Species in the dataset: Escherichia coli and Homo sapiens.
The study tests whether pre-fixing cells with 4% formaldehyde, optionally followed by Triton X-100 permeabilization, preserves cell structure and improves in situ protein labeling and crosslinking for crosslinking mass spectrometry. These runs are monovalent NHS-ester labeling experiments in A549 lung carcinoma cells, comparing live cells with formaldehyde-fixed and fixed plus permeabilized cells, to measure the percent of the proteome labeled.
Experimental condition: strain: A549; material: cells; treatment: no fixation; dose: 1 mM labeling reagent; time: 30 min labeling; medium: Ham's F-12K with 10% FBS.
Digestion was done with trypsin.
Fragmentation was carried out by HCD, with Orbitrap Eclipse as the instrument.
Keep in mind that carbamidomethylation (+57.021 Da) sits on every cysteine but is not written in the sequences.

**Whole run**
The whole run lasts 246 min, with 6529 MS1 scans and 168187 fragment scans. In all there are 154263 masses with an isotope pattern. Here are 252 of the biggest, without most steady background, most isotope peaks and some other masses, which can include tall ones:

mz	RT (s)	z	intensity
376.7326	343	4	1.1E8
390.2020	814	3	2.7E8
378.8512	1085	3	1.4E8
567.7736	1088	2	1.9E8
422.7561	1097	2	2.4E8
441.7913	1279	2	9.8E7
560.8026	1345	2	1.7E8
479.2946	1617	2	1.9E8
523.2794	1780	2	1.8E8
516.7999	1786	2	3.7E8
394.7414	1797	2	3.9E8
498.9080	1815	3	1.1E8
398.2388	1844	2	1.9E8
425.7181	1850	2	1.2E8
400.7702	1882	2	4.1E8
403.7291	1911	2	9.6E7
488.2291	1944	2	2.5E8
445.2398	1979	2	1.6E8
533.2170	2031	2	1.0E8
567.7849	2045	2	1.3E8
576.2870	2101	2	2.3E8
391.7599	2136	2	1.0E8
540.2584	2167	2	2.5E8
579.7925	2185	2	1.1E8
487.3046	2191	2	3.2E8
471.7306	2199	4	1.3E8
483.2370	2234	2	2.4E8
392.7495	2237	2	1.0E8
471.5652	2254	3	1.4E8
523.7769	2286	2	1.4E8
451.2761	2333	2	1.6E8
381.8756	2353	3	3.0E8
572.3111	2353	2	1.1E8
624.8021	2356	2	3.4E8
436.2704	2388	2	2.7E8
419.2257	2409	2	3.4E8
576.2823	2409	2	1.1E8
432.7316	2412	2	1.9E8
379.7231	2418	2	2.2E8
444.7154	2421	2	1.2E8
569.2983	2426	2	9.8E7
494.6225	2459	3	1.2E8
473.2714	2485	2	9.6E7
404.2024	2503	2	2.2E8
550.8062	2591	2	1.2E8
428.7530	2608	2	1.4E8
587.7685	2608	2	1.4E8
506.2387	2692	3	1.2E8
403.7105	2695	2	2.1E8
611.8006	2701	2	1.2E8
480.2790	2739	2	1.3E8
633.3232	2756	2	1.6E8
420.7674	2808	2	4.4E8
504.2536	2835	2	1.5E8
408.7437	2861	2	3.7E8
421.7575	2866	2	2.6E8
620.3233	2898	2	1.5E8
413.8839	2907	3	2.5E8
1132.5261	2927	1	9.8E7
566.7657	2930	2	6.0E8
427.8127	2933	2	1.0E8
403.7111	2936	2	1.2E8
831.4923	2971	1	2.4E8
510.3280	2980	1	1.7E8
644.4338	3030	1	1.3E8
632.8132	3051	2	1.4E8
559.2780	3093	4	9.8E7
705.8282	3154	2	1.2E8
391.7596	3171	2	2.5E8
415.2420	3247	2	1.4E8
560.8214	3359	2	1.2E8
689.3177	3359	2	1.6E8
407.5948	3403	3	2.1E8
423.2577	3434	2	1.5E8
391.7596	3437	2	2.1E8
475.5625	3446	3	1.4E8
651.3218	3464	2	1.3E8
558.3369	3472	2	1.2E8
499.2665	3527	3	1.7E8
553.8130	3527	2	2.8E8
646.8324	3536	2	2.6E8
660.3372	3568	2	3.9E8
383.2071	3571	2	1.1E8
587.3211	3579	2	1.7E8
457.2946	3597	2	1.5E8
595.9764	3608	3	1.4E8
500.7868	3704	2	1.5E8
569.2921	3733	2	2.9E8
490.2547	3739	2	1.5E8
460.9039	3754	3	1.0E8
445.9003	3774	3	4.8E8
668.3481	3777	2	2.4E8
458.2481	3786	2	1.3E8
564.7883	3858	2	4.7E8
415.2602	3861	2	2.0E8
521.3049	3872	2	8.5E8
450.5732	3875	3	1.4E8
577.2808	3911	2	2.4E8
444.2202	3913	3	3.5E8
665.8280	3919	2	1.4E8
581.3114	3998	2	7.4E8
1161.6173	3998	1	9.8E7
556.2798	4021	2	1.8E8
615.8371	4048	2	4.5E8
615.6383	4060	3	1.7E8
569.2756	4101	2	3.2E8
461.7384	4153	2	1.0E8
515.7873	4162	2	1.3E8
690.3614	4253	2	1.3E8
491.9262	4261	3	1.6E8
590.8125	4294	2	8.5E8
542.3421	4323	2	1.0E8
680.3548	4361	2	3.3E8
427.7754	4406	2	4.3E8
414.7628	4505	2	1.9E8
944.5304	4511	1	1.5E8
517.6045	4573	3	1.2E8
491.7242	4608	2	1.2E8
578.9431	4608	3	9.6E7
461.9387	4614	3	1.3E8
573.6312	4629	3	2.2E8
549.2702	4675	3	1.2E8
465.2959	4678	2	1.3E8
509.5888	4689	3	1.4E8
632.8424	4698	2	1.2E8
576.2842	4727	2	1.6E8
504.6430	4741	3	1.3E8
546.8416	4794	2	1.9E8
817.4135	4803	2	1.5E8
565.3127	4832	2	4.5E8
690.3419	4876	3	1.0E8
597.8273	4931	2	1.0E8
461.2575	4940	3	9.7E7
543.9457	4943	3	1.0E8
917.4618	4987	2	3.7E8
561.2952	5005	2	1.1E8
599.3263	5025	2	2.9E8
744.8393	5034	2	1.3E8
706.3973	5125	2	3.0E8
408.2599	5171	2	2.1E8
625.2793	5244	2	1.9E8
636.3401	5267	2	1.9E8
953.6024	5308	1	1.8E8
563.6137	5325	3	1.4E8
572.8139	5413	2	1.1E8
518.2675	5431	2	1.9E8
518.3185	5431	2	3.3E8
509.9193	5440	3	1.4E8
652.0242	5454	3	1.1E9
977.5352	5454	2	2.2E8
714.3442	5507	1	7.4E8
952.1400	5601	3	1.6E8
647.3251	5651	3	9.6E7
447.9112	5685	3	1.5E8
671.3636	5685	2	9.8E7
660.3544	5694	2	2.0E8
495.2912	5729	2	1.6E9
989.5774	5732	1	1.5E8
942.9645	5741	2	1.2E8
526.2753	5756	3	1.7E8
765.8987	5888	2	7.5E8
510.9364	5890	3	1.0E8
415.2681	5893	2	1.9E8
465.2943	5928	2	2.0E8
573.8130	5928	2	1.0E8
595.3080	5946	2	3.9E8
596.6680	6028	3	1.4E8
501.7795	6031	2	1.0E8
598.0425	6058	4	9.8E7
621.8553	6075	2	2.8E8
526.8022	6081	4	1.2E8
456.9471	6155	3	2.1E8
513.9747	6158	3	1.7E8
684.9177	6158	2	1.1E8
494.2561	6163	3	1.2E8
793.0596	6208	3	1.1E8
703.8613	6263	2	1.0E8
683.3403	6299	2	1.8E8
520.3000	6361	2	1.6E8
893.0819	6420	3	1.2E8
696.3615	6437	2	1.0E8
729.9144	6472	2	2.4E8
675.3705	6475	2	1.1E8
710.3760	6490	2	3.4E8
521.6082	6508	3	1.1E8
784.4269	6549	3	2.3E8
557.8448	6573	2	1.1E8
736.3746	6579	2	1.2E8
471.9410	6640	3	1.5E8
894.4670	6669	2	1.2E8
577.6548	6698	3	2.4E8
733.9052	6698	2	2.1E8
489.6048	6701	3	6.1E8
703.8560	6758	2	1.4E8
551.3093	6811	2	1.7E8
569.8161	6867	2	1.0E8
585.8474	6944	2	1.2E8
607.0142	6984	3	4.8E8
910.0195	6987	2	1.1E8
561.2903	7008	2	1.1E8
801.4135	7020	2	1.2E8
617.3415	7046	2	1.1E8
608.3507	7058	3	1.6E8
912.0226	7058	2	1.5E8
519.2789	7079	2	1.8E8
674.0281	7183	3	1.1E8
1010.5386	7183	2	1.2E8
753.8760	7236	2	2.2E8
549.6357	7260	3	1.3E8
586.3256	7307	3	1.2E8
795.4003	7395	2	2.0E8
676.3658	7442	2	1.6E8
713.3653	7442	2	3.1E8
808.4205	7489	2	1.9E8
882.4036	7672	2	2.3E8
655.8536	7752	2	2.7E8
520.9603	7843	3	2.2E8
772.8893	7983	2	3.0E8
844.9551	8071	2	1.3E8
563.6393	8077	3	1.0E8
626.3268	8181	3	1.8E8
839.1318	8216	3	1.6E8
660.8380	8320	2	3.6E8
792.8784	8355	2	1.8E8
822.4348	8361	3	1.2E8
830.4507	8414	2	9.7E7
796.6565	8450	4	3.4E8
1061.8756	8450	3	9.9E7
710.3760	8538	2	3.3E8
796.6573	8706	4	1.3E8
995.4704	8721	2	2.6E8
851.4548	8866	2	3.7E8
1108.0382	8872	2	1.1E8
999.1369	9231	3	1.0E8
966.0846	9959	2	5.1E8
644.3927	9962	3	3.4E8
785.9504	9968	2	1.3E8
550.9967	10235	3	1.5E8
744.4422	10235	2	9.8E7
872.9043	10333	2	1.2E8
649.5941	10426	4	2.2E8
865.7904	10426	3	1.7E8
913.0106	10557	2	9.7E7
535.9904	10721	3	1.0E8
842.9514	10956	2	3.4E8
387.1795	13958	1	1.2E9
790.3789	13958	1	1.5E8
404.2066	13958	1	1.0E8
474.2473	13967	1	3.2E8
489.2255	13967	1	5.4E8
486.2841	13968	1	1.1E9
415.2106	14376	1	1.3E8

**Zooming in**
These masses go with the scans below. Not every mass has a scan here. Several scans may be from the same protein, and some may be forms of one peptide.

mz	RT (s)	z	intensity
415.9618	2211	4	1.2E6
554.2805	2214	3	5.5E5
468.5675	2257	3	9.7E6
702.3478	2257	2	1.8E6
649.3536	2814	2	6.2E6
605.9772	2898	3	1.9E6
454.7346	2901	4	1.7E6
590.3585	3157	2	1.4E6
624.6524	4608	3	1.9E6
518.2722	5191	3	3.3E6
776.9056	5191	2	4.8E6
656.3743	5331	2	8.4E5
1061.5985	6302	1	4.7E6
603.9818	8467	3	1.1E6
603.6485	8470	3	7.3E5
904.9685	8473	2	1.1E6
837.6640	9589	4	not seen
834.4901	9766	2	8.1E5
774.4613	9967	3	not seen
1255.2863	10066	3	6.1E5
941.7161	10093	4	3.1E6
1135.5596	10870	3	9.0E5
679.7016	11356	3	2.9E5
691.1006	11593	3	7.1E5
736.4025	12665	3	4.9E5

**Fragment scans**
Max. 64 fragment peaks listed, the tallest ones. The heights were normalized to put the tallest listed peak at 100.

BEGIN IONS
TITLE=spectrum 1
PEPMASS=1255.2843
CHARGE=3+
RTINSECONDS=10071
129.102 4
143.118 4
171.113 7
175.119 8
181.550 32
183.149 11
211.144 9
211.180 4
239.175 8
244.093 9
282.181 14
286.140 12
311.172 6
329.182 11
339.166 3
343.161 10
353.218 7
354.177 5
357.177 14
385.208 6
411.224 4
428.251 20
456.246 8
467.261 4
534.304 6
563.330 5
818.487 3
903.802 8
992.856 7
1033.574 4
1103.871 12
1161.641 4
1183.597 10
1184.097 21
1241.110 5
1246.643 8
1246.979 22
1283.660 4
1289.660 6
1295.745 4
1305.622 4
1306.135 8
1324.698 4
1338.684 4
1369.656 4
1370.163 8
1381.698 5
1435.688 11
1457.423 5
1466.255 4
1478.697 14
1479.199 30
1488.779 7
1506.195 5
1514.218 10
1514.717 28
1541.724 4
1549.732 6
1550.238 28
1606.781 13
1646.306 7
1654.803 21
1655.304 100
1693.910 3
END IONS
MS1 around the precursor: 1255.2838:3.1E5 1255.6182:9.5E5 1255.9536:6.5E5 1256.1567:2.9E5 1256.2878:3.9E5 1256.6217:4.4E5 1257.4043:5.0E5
Fragment ions: 1479.199: y24(2+) isotope, 1514.717: y25(2+) isotope, 1184.097: y19(2+) isotope, 1654.803: y28(2+), 428.251: a5, 1478.697: y24(2+), 357.177: internal DLQ, 282.181: internal PLA, 286.140: b3, 1183.597: y19(2+), 1514.218: y25(2+), 343.161: b4, 244.093: internal ADG, 1370.163: y22(2+) isotope, 175.119: y1, 456.246: b5, 353.218: internal PLAA, 171.113: b2, 1549.732: y26(2+), 563.330: y4, 1241.110: y20(2+), 1369.656: y22(2+), 1161.641: y9, 1033.574: y8, 143.118: a2, 1324.698: y10, 1305.622: y21(2+), 818.487: y6, 1693.910: y13
Rank 1: VADGLPLAASMQEDEQSGRDLQQYQSQAK[Propionyl]QLFR
Probability: 0.85
Source protein: Vesicle-trafficking protein SEC22b (SEC22B, O75396)

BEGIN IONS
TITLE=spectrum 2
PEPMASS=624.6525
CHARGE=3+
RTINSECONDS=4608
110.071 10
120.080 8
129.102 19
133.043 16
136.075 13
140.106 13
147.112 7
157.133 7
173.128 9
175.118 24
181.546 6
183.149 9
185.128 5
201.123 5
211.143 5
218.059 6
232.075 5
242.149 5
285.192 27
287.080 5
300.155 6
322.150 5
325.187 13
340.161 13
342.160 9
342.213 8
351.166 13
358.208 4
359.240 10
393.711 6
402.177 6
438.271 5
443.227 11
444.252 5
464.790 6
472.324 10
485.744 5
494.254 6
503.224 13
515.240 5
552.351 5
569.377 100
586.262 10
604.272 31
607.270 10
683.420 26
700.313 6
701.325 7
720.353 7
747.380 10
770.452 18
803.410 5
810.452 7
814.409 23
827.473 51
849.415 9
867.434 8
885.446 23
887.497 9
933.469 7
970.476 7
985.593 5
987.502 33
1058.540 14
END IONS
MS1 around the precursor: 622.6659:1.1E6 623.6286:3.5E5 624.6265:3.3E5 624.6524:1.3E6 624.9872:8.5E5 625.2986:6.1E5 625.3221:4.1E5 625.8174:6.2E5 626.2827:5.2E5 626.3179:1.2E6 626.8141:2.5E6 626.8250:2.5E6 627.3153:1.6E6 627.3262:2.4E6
Fragment ions: 569.377: y4, 827.473: y7, 987.502: y8, 604.272: b5, 285.192: y4(2+), 683.420: y5, 175.118: y1, 885.446: b8, 814.409: b7, 770.452: y6, 133.043: C(cam) immonium, 1058.540: y9, 503.224: b4, 340.161: b3, 136.075: Y immonium, 325.187: internal NPL, 351.166: b6(2+), 443.227: b8(2+), 472.324: y3, 359.240: y2, 586.262: b5-H2O, 110.071: H immonium, 183.149: internal PL-CO, 849.415: b15(2+), 342.160: b6-H2O(2+), 867.434: b8-H2O, 342.213: y5(2+), 157.133: internal LA-CO, 810.452: y7-NH3, 701.325: b6, 970.476: y8-NH3, 494.254: y8(2+), 218.059: internal CG, 402.177: internal THY, 552.351: y4-NH3, 211.143: internal PL, 485.744: y8-NH3(2+), 232.075: internal AC, 185.128: internal LA, 322.150: b3-H2O
Rank 1: TTHYTPLACGSNPLK[Propionyl]R
Probability: 0.90
Source protein: H/ACA ribonucleoprotein complex subunit DKC1 (DKC1, O60832)

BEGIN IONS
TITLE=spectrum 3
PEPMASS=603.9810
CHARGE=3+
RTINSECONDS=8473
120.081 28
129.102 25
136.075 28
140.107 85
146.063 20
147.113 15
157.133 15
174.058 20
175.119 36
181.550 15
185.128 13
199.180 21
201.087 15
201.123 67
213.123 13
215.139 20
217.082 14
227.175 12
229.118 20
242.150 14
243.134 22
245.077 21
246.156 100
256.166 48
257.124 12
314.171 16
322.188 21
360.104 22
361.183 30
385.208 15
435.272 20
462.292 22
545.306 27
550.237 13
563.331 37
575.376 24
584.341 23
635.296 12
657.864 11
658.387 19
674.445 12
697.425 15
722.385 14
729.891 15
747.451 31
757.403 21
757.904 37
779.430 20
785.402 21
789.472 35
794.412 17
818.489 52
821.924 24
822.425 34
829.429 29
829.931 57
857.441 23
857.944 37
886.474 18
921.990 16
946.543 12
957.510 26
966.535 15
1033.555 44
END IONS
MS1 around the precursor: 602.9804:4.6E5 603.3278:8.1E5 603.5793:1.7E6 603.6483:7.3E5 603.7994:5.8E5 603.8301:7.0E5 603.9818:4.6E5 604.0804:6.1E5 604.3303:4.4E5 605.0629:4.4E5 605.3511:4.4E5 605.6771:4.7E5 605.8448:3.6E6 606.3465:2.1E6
Fragment ions: 201.123: a2, 818.489: y6, 563.331: y4, 175.119: y1, 747.451: y5, 120.081: F immonium, 136.075: Y immonium, 322.188: y2, 435.272: y3, 229.118: b2, 946.543: y7
Rank 1: DLQQYQSQAK[Propionyl]QLFR as its M+1 isotope
Probability: 0.90
Source protein: Vesicle-trafficking protein SEC22b (SEC22B, O75396)

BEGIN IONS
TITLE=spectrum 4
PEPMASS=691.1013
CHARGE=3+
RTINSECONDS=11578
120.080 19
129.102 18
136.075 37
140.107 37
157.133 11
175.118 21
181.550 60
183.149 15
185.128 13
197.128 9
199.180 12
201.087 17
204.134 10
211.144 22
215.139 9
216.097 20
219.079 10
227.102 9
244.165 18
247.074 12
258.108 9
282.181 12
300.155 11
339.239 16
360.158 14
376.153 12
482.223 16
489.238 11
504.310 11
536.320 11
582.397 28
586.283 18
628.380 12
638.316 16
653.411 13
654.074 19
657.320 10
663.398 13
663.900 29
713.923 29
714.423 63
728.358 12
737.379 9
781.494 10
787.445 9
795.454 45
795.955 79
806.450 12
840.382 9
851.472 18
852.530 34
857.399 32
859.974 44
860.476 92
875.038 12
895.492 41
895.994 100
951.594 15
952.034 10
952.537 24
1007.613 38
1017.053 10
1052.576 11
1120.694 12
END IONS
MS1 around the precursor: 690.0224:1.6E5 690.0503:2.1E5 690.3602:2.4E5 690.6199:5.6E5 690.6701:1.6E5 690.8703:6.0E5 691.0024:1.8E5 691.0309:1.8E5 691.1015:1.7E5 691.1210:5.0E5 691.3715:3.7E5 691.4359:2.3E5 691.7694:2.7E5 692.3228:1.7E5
Fragment ions: no ion series assigned
Rank 1: no peptide assigned

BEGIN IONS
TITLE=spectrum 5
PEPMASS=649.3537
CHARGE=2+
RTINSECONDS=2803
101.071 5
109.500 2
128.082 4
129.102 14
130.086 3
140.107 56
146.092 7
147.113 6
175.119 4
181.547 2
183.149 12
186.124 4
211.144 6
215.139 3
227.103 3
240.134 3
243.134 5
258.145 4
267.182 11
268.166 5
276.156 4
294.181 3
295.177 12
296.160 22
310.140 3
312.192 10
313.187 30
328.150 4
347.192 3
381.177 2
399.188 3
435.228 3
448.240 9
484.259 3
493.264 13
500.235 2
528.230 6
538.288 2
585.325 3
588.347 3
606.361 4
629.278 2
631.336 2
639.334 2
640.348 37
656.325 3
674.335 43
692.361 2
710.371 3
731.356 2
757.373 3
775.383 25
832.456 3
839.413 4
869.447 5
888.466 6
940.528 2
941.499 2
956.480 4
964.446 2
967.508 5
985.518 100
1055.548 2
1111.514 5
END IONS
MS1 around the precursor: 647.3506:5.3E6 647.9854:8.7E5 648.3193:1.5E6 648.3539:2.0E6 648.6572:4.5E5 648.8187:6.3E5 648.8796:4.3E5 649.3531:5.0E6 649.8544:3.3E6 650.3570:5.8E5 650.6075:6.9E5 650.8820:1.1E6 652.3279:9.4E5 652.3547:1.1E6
Fragment ions: 985.518: y9, 674.335: y6, 640.348: prec-H2O(2+), 313.187: b2, 775.383: y7, 296.160: b2-NH3, 129.102: y1-H2O, 493.264: y9(2+), 183.149: internal PI-CO, 295.177: b2-H2O, 312.192: internal PIT, 448.240: y4, 147.113: y1, 211.144: internal PI, 888.466: y8, 528.230: internal PETAE, 101.071: a1, 967.508: y9-H2O, 606.361: b5-H2O, 328.150: internal TPE, 276.156: y2, 258.145: y2-H2O, 310.140: internal TPE-H2O, 347.192: y3, 399.188: internal PETA, 832.456: b7-H2O, 294.181: internal PIT-H2O, 585.325: y10(2+), 215.139: internal IT, 656.325: y6-H2O, 484.259: y9-H2O(2+), 757.373: y7-H2O, 227.103: internal PE, 130.086: y1-NH3, 538.288: internal PITPE, 639.334: internal PITPET
Rank 1: QK[Propionyl]PITPETAEK
Probability: 0.90
Source protein: Cell division control protein 42 homolog (CDC42, P60953)

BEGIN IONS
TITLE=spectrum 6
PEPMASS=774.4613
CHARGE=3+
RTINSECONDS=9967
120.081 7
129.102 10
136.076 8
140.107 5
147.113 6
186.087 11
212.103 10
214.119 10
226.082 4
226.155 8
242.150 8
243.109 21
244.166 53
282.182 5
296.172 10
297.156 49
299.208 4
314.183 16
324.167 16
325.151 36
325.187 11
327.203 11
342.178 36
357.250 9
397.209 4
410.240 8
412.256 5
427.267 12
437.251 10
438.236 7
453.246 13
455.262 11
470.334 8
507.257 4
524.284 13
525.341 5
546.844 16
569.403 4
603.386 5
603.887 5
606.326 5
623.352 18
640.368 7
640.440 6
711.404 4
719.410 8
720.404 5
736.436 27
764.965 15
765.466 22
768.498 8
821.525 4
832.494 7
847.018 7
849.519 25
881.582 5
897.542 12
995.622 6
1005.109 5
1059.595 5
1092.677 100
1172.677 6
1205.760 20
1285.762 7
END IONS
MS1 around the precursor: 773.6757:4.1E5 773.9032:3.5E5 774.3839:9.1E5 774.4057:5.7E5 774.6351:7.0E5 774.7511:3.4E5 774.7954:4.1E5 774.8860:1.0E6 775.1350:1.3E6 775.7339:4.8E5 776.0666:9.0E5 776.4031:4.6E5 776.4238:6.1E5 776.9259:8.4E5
Fragment ions: no ion series assigned
Rank 1: no confident match

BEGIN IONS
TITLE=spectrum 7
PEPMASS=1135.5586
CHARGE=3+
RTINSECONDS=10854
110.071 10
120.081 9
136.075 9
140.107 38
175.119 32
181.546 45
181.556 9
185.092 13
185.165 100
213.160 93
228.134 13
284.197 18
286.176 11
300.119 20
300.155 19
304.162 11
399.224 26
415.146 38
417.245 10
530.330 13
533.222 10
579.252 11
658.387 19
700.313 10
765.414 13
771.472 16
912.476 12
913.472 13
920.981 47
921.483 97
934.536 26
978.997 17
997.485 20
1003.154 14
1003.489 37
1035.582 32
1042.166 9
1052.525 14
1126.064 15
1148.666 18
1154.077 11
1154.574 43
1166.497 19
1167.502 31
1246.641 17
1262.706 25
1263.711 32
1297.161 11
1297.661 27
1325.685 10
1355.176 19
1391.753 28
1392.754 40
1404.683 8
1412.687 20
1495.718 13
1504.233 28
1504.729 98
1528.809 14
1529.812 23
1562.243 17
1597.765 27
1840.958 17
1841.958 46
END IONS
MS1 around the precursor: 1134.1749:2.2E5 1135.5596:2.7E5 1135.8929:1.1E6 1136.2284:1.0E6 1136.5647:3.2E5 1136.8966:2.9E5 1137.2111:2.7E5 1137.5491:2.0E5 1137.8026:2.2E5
Fragment ions: 921.483: y15(2+) isotope, 920.981: y15(2+), 1392.754: y11 isotope, 415.146: internal DPSD, 1035.582: y8, 1263.711: y10 isotope, 175.119: y1, 1391.753: y11, 934.536: y7, 1262.706: y10, 1529.812: y12 isotope, 300.119: internal DPS, 658.387: y5, 1148.666: y9, 1840.958: y15, 771.472: y6, 1528.809: y12, 530.330: y4, 912.476: y15-NH3(2+), 304.162: y2, 1154.077: y19(2+), 579.252: internal PNTHE, 110.071: H immonium, 417.245: y3, 136.075: Y immonium, 120.081: F immonium
Rank 1: ILLDPSDDTKGFFDPNTHENLTYLQLLER
Probability: 0.90
Source protein: Epiplakin (EPPK1, P58107)

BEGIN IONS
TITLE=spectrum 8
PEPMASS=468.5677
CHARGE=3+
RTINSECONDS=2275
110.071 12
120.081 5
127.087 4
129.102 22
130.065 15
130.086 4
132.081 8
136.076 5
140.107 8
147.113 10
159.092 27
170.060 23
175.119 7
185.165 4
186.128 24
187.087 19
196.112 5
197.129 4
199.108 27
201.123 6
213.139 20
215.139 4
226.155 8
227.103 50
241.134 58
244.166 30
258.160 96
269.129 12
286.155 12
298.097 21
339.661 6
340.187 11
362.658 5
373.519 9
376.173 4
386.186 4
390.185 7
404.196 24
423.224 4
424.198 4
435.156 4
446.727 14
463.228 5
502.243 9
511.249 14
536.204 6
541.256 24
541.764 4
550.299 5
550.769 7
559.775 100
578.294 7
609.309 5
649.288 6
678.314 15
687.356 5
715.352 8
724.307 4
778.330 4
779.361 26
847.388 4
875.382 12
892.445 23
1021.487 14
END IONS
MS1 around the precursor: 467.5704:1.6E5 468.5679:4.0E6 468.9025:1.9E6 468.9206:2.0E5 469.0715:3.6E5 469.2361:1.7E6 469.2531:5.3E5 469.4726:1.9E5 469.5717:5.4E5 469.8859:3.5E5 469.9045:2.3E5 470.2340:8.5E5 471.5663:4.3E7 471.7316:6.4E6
Fragment ions: 559.775: y9(2+), 258.160: a2, 227.103: internal PE, 244.166: y2, 199.108: internal PE-CO, 159.092: W immonium, 779.361: y6, 541.256: y4, 404.196: y3, 892.445: y7, 129.102: y1-H2O, 298.097: internal HC, 678.314: y5, 511.249: y8(2+), 1021.487: y8, 446.727: y7(2+), 286.155: b2, 110.071: H immonium, 340.187: internal PEI, 147.113: y1, 373.519: y9(3+), 502.243: y8-H2O(2+), 715.352: internal PEITHH, 226.155: y2-H2O, 550.769: y9-H2O(2+), 390.185: y6(2+), 578.294: internal PEITH, 536.204: internal THHC, 339.661: y5(2+), 609.309: y10(2+), 215.139: internal IT, 435.156: internal HHC, 376.173: internal THH, 130.086: y1-NH3, 386.186: y3-H2O, 197.129: internal VP, 423.224: b7-H2O(2+)
Rank 1: WVPEITHHCPK
Probability: 0.99
Source protein: Cell division control protein 42 homolog (CDC42, P60953)

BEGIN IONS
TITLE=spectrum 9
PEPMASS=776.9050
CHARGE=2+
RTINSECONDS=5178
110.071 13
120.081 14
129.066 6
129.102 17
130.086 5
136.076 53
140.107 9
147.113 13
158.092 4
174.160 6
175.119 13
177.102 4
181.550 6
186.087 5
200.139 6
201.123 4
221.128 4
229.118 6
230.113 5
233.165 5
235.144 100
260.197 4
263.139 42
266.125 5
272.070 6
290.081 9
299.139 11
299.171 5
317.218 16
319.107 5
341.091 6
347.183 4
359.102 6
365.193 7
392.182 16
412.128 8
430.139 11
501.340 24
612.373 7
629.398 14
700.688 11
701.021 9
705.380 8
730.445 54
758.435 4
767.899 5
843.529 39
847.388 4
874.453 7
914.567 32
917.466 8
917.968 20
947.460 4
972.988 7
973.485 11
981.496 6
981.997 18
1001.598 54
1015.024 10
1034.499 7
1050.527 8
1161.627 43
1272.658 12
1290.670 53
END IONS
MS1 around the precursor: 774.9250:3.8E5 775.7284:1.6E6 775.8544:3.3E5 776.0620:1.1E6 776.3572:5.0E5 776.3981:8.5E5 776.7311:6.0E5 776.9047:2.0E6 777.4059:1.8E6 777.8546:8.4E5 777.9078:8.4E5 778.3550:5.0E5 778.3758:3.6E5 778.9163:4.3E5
Fragment ions: 235.144: a2, 1001.598: y9, 730.445: y6, 136.076: Y immonium, 1290.670: y11, 1161.627: y10, 263.139: b2, 843.529: y7, 914.567: y8, 501.340: y4, 129.102: y1-H2O, 317.218: y3, 392.182: b3, 629.398: y5, 147.113: y1, 1272.658: y11-H2O, 290.081: internal EC, 612.373: y5-NH3, 272.070: internal EC-H2O, 229.118: internal VE, 130.086: y1-NH3, 767.899: prec-H2O(2+), 230.113: internal TQ, 319.107: internal CSA, 260.197: y2, 201.123: internal VE-CO
Rank 1: YVECSALTQK[Propionyl]GLK
Probability: 0.90
Source protein: Cell division control protein 42 homolog (CDC42, P60953) (or a close relative)

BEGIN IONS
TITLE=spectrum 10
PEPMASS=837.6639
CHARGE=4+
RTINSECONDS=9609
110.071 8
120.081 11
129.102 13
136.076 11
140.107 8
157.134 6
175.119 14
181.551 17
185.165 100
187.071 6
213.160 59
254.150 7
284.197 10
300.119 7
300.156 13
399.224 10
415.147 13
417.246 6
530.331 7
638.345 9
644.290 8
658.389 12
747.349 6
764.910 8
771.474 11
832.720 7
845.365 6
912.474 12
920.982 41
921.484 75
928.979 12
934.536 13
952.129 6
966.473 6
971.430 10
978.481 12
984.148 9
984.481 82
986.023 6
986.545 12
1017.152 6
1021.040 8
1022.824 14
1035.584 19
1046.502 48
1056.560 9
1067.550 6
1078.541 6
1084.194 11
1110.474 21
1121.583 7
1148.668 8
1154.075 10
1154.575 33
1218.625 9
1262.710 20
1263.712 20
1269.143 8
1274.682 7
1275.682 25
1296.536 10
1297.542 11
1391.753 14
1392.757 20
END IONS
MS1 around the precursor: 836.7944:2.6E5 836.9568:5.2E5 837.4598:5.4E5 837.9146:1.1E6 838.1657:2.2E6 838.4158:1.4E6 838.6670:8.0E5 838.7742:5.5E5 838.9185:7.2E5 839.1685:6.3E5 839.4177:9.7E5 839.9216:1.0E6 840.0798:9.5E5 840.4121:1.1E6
Relative to scan 7, the neutral mass is about 57.03 Da lighter. The peaks in common include scan 7's y6, y7, y8, y9, y10, y11, y15(2+) and y19(2+).
Fragment ions: 921.484: y15(2+) isotope, 920.982: y15(2+), 1392.757: y11 isotope, 1263.712: y10 isotope, 1262.710: y10, 1035.584: y8, 175.119: y1, 1391.753: y11, 934.536: y7, 415.147: internal DPSD, 658.389: y5, 912.474: y15-NH3(2+), 771.474: y6, 120.081: F immonium, 136.076: Y immonium, 1154.075: y19(2+), 764.910: y12(2+), 110.071: H immonium, 1148.668: y9, 300.119: internal DPS, 530.331: y4, 417.246: y3
Rank 1: LLDPSDDTK[Propionyl]GFFDPNTHENLTYLQLLER
Probability: 0.90
Source protein: Epiplakin (EPPK1, P58107)

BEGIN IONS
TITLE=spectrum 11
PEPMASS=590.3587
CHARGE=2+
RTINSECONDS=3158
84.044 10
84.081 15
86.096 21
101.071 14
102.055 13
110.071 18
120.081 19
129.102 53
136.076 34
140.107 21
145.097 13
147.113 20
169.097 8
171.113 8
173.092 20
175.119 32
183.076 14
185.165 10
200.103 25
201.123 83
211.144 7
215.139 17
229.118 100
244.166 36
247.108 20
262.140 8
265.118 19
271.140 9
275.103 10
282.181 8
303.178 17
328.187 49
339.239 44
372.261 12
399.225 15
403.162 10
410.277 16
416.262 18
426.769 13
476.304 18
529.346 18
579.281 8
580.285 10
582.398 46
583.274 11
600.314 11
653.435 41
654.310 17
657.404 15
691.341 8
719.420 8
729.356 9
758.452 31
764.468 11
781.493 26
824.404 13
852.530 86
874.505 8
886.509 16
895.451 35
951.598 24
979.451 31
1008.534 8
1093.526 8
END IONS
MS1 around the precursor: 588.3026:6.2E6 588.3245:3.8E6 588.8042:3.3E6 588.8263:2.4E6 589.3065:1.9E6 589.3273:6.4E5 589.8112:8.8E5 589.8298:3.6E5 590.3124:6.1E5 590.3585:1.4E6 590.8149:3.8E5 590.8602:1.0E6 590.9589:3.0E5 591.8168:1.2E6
Fragment ions: 229.118: b2, 852.530: y8, 201.123: a2, 129.102: y1-H2O, 328.187: b3, 582.398: y5, 339.239: internal PLK, 653.435: y6, 244.166: y2, 781.493: y7, 200.103: internal AQ, 951.598: y9, 86.096: L/I immonium, 147.113: y1, 476.304: y9(2+), 410.277: internal APLK, 84.081: K-NH3 immonium, 399.225: b4, 101.071: Q immonium, 426.769: y8(2+), 372.261: y3, 764.468: y7-NH3, 84.044: Q-NH3 immonium, 271.140: internal AQA, 282.181: internal APL, 171.113: internal VA, 169.097: internal AP, 211.144: internal PL
Rank 1: DLVAQAPLKPK
Probability: 0.99
Source protein: Metastasis-associated protein MTA2 (MTA2, O94776)
Probably mixed in: EYQTQLIQR (2+, m/z 589.81): 175.119: y1, 303.178: y2, 416.262: y3, 529.346: y4, 657.404: y5, 758.452: y6, 886.509: y7

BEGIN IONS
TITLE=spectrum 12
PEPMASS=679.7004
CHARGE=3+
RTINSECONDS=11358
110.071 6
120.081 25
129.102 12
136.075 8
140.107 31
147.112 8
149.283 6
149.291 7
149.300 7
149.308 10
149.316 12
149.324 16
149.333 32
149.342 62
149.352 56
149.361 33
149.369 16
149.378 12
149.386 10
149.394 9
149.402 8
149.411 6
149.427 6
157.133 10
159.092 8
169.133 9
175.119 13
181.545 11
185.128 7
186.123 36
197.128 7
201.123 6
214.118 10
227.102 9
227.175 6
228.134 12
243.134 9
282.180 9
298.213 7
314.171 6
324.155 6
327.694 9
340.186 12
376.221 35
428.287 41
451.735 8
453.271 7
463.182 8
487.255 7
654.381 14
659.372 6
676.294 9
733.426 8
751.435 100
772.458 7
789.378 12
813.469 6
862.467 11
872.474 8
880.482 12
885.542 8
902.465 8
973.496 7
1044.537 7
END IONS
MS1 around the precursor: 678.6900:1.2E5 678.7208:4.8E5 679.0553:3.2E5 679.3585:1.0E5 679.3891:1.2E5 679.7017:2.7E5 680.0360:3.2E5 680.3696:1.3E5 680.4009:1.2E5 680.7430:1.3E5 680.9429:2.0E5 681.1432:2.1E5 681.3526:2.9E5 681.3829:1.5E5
Fragment ions: 751.435: y6, 428.287: y3, 186.123: a2, 376.221: y6(2+), 120.081: F immonium, 654.381: y5, 880.482: y7, 789.378: b7, 340.186: internal LEP, 129.102: y1-H2O, 862.467: y7-H2O, 214.118: b2, 327.694: y5(2+), 676.294: b6, 733.426: y6-H2O, 902.465: b8, 463.182: internal FDEA, 147.112: y1, 973.496: b9, 298.213: internal AIL, 1044.537: b10, 324.155: internal EPP, 314.171: internal EAI
Rank 1: NVFDEAILAALEPPEPK[Propionyl]K
Probability: 0.85
Source protein: Cell division control protein 42 homolog (CDC42, P60953)

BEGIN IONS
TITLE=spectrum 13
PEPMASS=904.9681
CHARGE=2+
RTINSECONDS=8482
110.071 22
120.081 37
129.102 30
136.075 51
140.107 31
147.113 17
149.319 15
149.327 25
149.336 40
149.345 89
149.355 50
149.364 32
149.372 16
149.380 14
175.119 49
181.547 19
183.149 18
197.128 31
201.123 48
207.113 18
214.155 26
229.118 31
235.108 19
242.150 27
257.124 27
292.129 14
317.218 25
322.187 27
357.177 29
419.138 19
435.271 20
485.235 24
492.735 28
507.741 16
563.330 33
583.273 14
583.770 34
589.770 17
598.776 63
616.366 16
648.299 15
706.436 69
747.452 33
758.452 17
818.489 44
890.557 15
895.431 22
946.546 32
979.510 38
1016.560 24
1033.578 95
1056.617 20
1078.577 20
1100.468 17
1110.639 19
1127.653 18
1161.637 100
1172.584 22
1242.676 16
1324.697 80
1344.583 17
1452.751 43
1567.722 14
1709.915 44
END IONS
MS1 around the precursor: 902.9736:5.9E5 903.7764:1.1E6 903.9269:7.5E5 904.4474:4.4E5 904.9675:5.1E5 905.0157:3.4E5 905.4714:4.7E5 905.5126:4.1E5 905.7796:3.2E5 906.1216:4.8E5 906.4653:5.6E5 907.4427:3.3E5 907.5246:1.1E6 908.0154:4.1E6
Relative to scan 1, this peptide measures about 1954.91 Da lighter. The peaks in common include scan 1's y1, y4, y6, y8, y9 and y10.
Fragment ions: 1161.637: y9, 1033.578: y8, 1324.697: y10, 136.075: Y immonium, 175.119: y1, 201.123: a2, 818.489: y6, 1452.751: y11, 120.081: F immonium, 563.330: y4, 747.452: y5, 946.546: y7, 229.118: b2, 357.177: b3, 322.187: y2, 242.150: internal LQ, 257.124: internal QQ, 214.155: internal LQ-CO, 485.235: b4, 1016.560: y8-NH3, 435.271: y3, 648.299: b5, 292.129: internal QY
Rank 1: DLQQYQSQAK[Propionyl]QLFR
Probability: 0.90
Source protein: Vesicle-trafficking protein SEC22b (SEC22B, O75396)

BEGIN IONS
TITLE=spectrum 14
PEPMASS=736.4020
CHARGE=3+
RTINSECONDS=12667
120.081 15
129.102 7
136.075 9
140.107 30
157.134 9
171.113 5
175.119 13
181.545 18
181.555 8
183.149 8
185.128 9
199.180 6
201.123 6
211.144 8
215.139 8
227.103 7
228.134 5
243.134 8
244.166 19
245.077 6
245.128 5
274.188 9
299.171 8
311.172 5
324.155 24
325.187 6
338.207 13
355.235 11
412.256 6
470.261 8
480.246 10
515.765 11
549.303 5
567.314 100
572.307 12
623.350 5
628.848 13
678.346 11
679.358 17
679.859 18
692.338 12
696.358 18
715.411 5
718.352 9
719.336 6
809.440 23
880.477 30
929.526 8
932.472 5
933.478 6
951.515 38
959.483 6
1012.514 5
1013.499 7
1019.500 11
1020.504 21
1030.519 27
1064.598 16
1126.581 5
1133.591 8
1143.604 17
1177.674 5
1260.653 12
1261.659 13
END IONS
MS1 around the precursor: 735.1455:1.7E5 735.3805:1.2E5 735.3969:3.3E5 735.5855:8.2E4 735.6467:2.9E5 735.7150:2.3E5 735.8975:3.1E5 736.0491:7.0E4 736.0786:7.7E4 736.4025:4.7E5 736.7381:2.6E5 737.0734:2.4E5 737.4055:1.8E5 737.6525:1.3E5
Fragment ions: 567.314: y5, 951.515: y9, 880.477: y8, 1030.519: b9, 324.155: internal EPP, 809.440: y7, 244.166: y2, 696.358: y6, 1143.604: b10, 1064.598: y10, 120.081: F immonium, 628.848: b11(2+), 338.207: b3-NH3, 572.307: b10(2+), 515.765: b9(2+), 678.346: y6-H2O, 355.235: b3, 480.246: b8(2+), 157.134: internal AI-CO, 185.128: internal AI, 215.139: internal LE-CO, 470.261: y4, 299.171: internal K[Propionyl]N, 243.134: internal LE, 129.102: y1-H2O, 227.103: internal EP, 1013.499: b9-NH3, 959.483: b8, 412.256: internal LK[Propionyl]N, 245.077: internal DE, 715.411: b6, 549.303: y5-H2O, 1126.581: b10-NH3, 1012.514: b9-H2O, 171.113: b2, 1177.674: y11
Rank 1: GLK[Propionyl]NVFDEAILAALEPPEPK
Probability: 0.80
Source protein: Cell division control protein 42 homolog (CDC42, P60953), if the peptide is right

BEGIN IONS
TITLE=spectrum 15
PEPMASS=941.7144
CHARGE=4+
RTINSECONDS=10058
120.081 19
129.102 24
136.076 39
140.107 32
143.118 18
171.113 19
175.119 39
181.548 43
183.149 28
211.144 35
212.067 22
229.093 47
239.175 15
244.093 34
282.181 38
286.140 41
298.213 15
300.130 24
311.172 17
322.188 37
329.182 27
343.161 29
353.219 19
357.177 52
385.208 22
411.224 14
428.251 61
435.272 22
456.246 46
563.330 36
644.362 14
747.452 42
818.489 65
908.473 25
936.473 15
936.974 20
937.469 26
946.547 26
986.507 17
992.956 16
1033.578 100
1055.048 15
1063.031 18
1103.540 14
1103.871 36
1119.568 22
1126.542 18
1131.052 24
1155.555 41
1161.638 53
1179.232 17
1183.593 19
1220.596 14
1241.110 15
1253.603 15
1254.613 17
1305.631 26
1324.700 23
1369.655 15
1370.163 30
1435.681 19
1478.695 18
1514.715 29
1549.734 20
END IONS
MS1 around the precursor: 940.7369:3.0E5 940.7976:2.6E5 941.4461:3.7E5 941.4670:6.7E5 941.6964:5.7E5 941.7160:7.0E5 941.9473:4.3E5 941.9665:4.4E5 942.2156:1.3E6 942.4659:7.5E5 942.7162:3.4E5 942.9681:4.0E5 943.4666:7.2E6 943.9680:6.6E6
The same neutral mass as scan 1, at another charge and at about the same time. The peaks in common include that scan's y9, y10, y19(2+), y20(2+), y21(2+), y22(2+), y24(2+) and y26(2+).
Fragment ions: 1033.578: y8, 818.489: y6, 428.251: a5, 1161.638: y9, 357.177: internal DLQ, 456.246: b5, 747.452: y5, 286.140: b3, 175.119: y1, 136.076: Y immonium, 282.181: internal PLA, 322.188: y2, 563.330: y4, 1103.871: y28(3+) isotope, 211.144: internal LP, 244.093: internal ADG, 1370.163: y22(2+) isotope, 343.161: b4, 183.149: internal LP-CO, 1305.631: y21(2+), 946.547: y7, 1324.700: y10, 435.272: y3, 1549.734: y26(2+), 120.081: F immonium, 171.113: b2, 1183.593: y19(2+), 353.219: internal PLAA, 143.118: a2, 1478.695: y24(2+), 1369.655: y22(2+), 1241.110: y20(2+), 1055.048: y17(2+), 1103.540: y28(3+)
Rank 1: VADGLPLAASMQEDEQSGRDLQQYQSQAK[Propionyl]QLFR
Probability: 0.90
Source protein: Vesicle-trafficking protein SEC22b (SEC22B, O75396)

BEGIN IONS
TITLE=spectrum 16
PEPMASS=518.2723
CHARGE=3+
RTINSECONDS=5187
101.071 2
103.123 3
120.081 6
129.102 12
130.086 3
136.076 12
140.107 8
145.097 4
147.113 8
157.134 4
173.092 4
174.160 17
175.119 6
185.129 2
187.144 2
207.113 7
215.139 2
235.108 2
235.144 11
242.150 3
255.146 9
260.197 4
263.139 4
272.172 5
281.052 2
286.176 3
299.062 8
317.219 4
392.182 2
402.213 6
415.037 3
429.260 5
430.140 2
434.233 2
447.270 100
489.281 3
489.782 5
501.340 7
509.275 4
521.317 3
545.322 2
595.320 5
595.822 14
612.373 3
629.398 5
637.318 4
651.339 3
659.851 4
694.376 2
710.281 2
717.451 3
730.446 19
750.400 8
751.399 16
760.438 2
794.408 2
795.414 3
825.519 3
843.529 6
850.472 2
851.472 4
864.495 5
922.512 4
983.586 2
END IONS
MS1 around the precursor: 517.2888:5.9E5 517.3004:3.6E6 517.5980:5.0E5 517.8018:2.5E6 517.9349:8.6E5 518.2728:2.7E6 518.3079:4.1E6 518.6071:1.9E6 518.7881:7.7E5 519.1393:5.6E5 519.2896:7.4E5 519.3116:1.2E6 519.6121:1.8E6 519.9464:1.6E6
Same neutral mass as scan 9, at another charge and at about the same time. Shared peaks include scan 9's b3, y1, y2, y3, y4, y5, y6 and y7.
Fragment ions: 730.446: y6, 129.102: y1-H2O, 136.076: Y immonium, 235.144: a2, 147.113: y1, 501.340: y4, 843.529: y7, 629.398: y5, 263.139: b2, 317.219: y3, 260.197: y2, 130.086: y1-NH3, 612.373: y5-NH3, 825.519: y7-H2O, 286.176: internal ALT, 710.281: b6, 983.586: y9-H2O, 101.071: Q immonium, 392.182: b3
Rank 1: YVECSALTQK[Propionyl]GLK
Probability: 0.90
Source protein: Cell division control protein 42 homolog (CDC42, P60953) (or a close relative)

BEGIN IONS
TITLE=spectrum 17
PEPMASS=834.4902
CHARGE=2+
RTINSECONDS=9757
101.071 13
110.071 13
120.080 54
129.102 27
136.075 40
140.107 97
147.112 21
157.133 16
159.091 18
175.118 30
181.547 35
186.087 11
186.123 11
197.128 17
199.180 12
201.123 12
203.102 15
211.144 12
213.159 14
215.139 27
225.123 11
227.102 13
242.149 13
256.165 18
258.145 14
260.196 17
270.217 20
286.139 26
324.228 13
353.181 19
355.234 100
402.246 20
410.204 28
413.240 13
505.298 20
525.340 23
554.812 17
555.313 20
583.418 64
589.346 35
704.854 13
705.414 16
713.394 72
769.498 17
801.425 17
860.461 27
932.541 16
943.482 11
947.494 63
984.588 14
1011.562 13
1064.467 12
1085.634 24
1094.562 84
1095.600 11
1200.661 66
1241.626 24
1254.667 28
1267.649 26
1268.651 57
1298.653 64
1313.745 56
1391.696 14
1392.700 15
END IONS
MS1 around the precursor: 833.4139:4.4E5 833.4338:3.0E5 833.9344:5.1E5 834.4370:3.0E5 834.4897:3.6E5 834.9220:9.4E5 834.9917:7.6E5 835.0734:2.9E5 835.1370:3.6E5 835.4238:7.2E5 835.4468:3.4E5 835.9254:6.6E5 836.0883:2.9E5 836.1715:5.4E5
Fragment ions: 355.234: b3, 1200.661: y10, 583.418: y5, 1313.745: y11, 129.102: y1-H2O, 1085.634: y9, 147.112: y1, 159.091: W immonium, 260.196: y2, 769.498: y6, 984.588: y8, 324.228: internal PLL, 413.240: internal K[Propionyl]LD, 101.071: Q immonium
Rank 1: VAK[Propionyl]LDTSQWPLLLK
Probability: 0.90
Source protein: H/ACA ribonucleoprotein complex subunit DKC1 (DKC1, O60832)

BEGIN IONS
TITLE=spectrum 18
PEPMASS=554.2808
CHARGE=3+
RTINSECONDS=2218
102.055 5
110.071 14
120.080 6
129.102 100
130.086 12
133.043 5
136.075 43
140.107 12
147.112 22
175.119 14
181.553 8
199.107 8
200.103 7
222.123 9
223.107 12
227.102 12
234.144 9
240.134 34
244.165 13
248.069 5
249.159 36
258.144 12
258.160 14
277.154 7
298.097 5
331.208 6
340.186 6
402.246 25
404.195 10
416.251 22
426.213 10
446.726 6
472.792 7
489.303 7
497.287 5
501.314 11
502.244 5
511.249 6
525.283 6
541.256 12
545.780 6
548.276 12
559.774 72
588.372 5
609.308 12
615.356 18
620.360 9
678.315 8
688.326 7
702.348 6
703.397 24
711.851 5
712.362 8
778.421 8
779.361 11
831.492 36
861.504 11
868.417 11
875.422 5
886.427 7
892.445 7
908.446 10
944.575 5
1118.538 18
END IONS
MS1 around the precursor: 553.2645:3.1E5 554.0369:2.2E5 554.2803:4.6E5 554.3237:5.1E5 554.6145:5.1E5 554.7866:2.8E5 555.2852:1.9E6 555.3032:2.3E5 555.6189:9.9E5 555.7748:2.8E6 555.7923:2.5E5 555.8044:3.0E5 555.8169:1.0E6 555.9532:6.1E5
Against scan 8, this peptide measures about 257.14 Da heavier. Recurring here: that scan's y4, y5, y6, y7, y7(2+), y8(2+), y9(2+) and y10(2+).
Fragment ions: 129.102: y1-H2O, 559.774: y9(2+), 240.134: b2-H2O, 147.112: y1, 1118.538: y9, 110.071: H immonium, 244.165: y2, 541.256: y4, 130.086: y1-NH3, 609.308: y10(2+), 258.144: b2, 548.276: prec-H2O(3+), 779.361: y6, 404.195: y3, 426.213: b3-H2O, 678.315: y5, 892.445: y7, 525.283: b4-H2O, 446.726: y7(2+), 702.348: y11(2+), 511.249: y8(2+), 340.186: internal PEI, 133.043: C(cam) immonium, 875.422: y7-NH3, 502.244: y8-H2O(2+), 102.055: a1
Rank 1: EKWVPEITHHCPK
Probability: 0.99
Source protein: Cell division control protein 42 homolog (CDC42, P60953)
Probably mixed in: YLKDVTLQK (2+, m/z 554.32): 277.154: b2, 489.303: y4, 588.372: y5, 703.397: y6, 831.492: y7, 944.575: y8

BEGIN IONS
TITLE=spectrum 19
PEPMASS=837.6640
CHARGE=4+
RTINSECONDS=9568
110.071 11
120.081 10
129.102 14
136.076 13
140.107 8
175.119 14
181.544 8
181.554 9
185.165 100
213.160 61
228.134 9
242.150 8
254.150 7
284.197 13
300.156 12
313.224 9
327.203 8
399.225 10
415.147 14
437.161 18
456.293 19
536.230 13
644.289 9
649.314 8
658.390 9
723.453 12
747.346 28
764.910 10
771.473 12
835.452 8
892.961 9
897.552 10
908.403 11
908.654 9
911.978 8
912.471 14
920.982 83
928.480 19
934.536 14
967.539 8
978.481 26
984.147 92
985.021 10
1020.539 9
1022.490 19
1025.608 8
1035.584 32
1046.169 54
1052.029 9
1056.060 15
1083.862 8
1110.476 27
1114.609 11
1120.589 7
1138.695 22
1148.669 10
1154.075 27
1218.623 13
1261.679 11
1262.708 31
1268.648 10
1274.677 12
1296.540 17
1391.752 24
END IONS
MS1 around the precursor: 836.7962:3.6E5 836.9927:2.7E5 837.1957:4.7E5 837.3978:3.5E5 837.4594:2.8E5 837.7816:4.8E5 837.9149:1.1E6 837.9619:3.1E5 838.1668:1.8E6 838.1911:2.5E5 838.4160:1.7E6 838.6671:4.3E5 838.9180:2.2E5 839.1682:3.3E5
Fragment ions: 920.982: y15(2+), 1035.584: y8, 1262.708: y10, 1154.075: y19(2+), 1391.752: y11, 934.536: y7, 415.147: internal DPSD, 175.119: y1, 912.471: y15-NH3(2+), 136.076: Y immonium, 771.473: y6, 110.071: H immonium, 120.081: F immonium, 764.910: y12(2+), 1148.669: y9, 658.390: y5, 1052.029: y17(2+), 911.978: y15-H2O(2+)
Rank 1: LLDPSDDTK[Propionyl]GFFDPNTHENLTYLQLLER
Probability: 0.40
Source protein: Epiplakin (EPPK1, P58107), if the peptide is right

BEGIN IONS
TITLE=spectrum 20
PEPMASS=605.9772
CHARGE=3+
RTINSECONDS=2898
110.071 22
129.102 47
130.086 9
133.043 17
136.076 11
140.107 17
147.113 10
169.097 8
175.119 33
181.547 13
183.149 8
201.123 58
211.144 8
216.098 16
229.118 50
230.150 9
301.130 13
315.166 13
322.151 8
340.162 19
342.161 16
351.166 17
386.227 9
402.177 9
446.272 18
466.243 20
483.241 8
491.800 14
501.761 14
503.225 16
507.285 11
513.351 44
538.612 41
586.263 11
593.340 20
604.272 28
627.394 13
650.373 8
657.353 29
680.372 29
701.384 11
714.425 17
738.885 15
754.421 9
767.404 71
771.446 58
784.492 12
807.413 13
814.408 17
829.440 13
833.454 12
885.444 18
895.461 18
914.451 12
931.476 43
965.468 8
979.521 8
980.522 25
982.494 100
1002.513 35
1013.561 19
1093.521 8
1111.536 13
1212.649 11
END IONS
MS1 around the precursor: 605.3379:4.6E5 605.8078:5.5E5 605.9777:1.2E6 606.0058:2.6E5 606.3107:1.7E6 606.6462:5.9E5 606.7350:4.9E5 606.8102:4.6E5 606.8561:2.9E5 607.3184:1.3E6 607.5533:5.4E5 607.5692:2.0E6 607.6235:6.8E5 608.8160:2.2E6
Compared with scan 2, this peptide measures about 56.03 Da lighter. Recurring here: that scan's b3, b4, b5, b6(2+), b7, b8 and y1. Moved by the same mass: scan 2's y4 to 513.351, y5 to 627.394, y6 to 714.425, y7 to 771.446, y8 to 931.476.
Fragment ions: 771.446: y7, 513.351: y4, 931.476: y8, 538.612: y14(3+), 1002.513: y9, 175.119: y1, 657.353: y12(2+), 604.272: b5, 110.071: H immonium, 466.243: y8(2+), 340.162: b3, 885.444: b8, 814.408: b7, 351.166: b6(2+), 714.425: y6, 133.043: C(cam) immonium, 342.161: b6-H2O(2+), 503.225: b4, 738.885: y13(2+), 501.761: y9(2+), 627.394: y5, 807.413: y14(2+), 301.130: internal HY, 914.451: y8-NH3, 136.076: Y immonium, 1212.649: y11, 586.263: b5-H2O, 402.177: internal THY, 386.227: y7(2+), 754.421: y7-NH3, 211.144: internal PL, 322.151: b3-H2O, 183.149: internal PL-CO
Rank 1: TTHYTPLACGSNPLKR
Probability: 0.99
Source protein: H/ACA ribonucleoprotein complex subunit DKC1 (DKC1, O60832)
Probably mixed in: VESQSSFGTLR (2+, m/z 605.81): 229.118: b2, 446.272: y4, 593.340: y5, 680.372: y6, 767.404: y7, 895.461: y8, 982.494: y9, 1111.536: y10

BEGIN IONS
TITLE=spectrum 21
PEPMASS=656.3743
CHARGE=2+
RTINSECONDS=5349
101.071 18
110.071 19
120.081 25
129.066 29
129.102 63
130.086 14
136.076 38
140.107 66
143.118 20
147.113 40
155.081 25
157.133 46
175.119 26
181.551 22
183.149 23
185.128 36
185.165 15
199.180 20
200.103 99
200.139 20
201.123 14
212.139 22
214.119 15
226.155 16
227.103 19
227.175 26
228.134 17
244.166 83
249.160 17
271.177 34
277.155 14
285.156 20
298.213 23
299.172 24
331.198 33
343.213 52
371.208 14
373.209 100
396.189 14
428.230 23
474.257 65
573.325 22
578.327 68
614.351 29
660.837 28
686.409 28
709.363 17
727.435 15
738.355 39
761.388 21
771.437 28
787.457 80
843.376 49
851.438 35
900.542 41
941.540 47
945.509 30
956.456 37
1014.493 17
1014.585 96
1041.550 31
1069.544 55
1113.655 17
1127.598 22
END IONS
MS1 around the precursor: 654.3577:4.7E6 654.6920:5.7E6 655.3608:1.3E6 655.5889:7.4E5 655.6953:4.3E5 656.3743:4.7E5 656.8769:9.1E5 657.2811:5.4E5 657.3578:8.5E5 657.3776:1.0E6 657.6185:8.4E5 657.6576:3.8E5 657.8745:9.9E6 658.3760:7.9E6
Fragment ions: 129.102: y1-H2O, 343.213: a2, 941.540: y9, 157.133: a1, 147.113: y1, 771.437: y7, 428.230: b3, 101.071: Q immonium, 371.208: b2, 130.086: y1-NH3
Rank 1: K[Propionyl]WGLGPK[Propionyl]ASQK
Probability: 0.40
Source protein: H/ACA ribonucleoprotein complex subunit DKC1 (DKC1, O60832), if the peptide is right

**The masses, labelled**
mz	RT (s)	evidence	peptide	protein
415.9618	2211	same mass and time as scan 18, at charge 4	EKWVPEITHHCPK	CDC42
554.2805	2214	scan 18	EKWVPEITHHCPK	CDC42
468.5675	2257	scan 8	WVPEITHHCPK	CDC42
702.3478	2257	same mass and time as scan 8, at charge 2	WVPEITHHCPK	CDC42
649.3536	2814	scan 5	QK[Propionyl]PITPETAEK	CDC42
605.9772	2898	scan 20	TTHYTPLACGSNPLKR	DKC1
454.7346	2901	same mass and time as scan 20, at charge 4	TTHYTPLACGSNPLKR	DKC1
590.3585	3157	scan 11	DLVAQAPLKPK	MTA2
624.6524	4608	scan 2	TTHYTPLACGSNPLK[Propionyl]R	DKC1
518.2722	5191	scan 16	YVECSALTQK[Propionyl]GLK	CDC42 (or a close relative)
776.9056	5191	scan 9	YVECSALTQK[Propionyl]GLK	CDC42 (or a close relative)
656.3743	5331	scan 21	K[Propionyl]WGLGPK[Propionyl]ASQK (only a guess)	DKC1, if the peptide is right
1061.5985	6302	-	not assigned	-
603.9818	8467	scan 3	DLQQYQSQAK[Propionyl]QLFR as its M+1 isotope	SEC22B
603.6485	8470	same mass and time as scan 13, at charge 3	DLQQYQSQAK[Propionyl]QLFR	SEC22B
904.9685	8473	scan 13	DLQQYQSQAK[Propionyl]QLFR	SEC22B
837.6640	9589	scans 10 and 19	LLDPSDDTK[Propionyl]GFFDPNTHENLTYLQLLER	EPPK1
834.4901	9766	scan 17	VAK[Propionyl]LDTSQWPLLLK	DKC1
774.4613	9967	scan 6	not assigned	-
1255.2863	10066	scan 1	VADGLPLAASMQEDEQSGRDLQQYQSQAK[Propionyl]QLFR	SEC22B
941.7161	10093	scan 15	VADGLPLAASMQEDEQSGRDLQQYQSQAK[Propionyl]QLFR	SEC22B
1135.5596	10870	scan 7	ILLDPSDDTKGFFDPNTHENLTYLQLLER	EPPK1
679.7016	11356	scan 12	NVFDEAILAALEPPEPK[Propionyl]K	CDC42
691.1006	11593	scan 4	not assigned	-
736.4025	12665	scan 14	GLK[Propionyl]NVFDEAILAALEPPEPK (uncertain)	CDC42, if the peptide is right

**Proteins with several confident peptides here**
- Scans 1, 3, 13 and 15: 2 peptides of Vesicle-trafficking protein SEC22b (SEC22B, O75396). These scans cover residues 10-42 of its 215 residues.
- Scans 2, 17 and 20: 2 peptides of H/ACA ribonucleoprotein complex subunit DKC1 (DKC1, O60832). These scans cover residues 44-57 and 66-81 of its 514 residues. Scan 21 may belong here too.
- Scans 5, 8, 9, 12, 16 and 18: 5 peptides of Cell division control protein 42 homolog (CDC42, P60953). These scans cover residues 95-107, 134-144 and 154-184 of its 191 residues. 1 of the peptides could also come from a close relative. Scan 14 may belong here too.
- Scans 7 and 10: 2 peptides of Epiplakin (EPPK1, P58107). These scans cover residues 756-784 of its 5088 residues. Scan 19 may belong here too.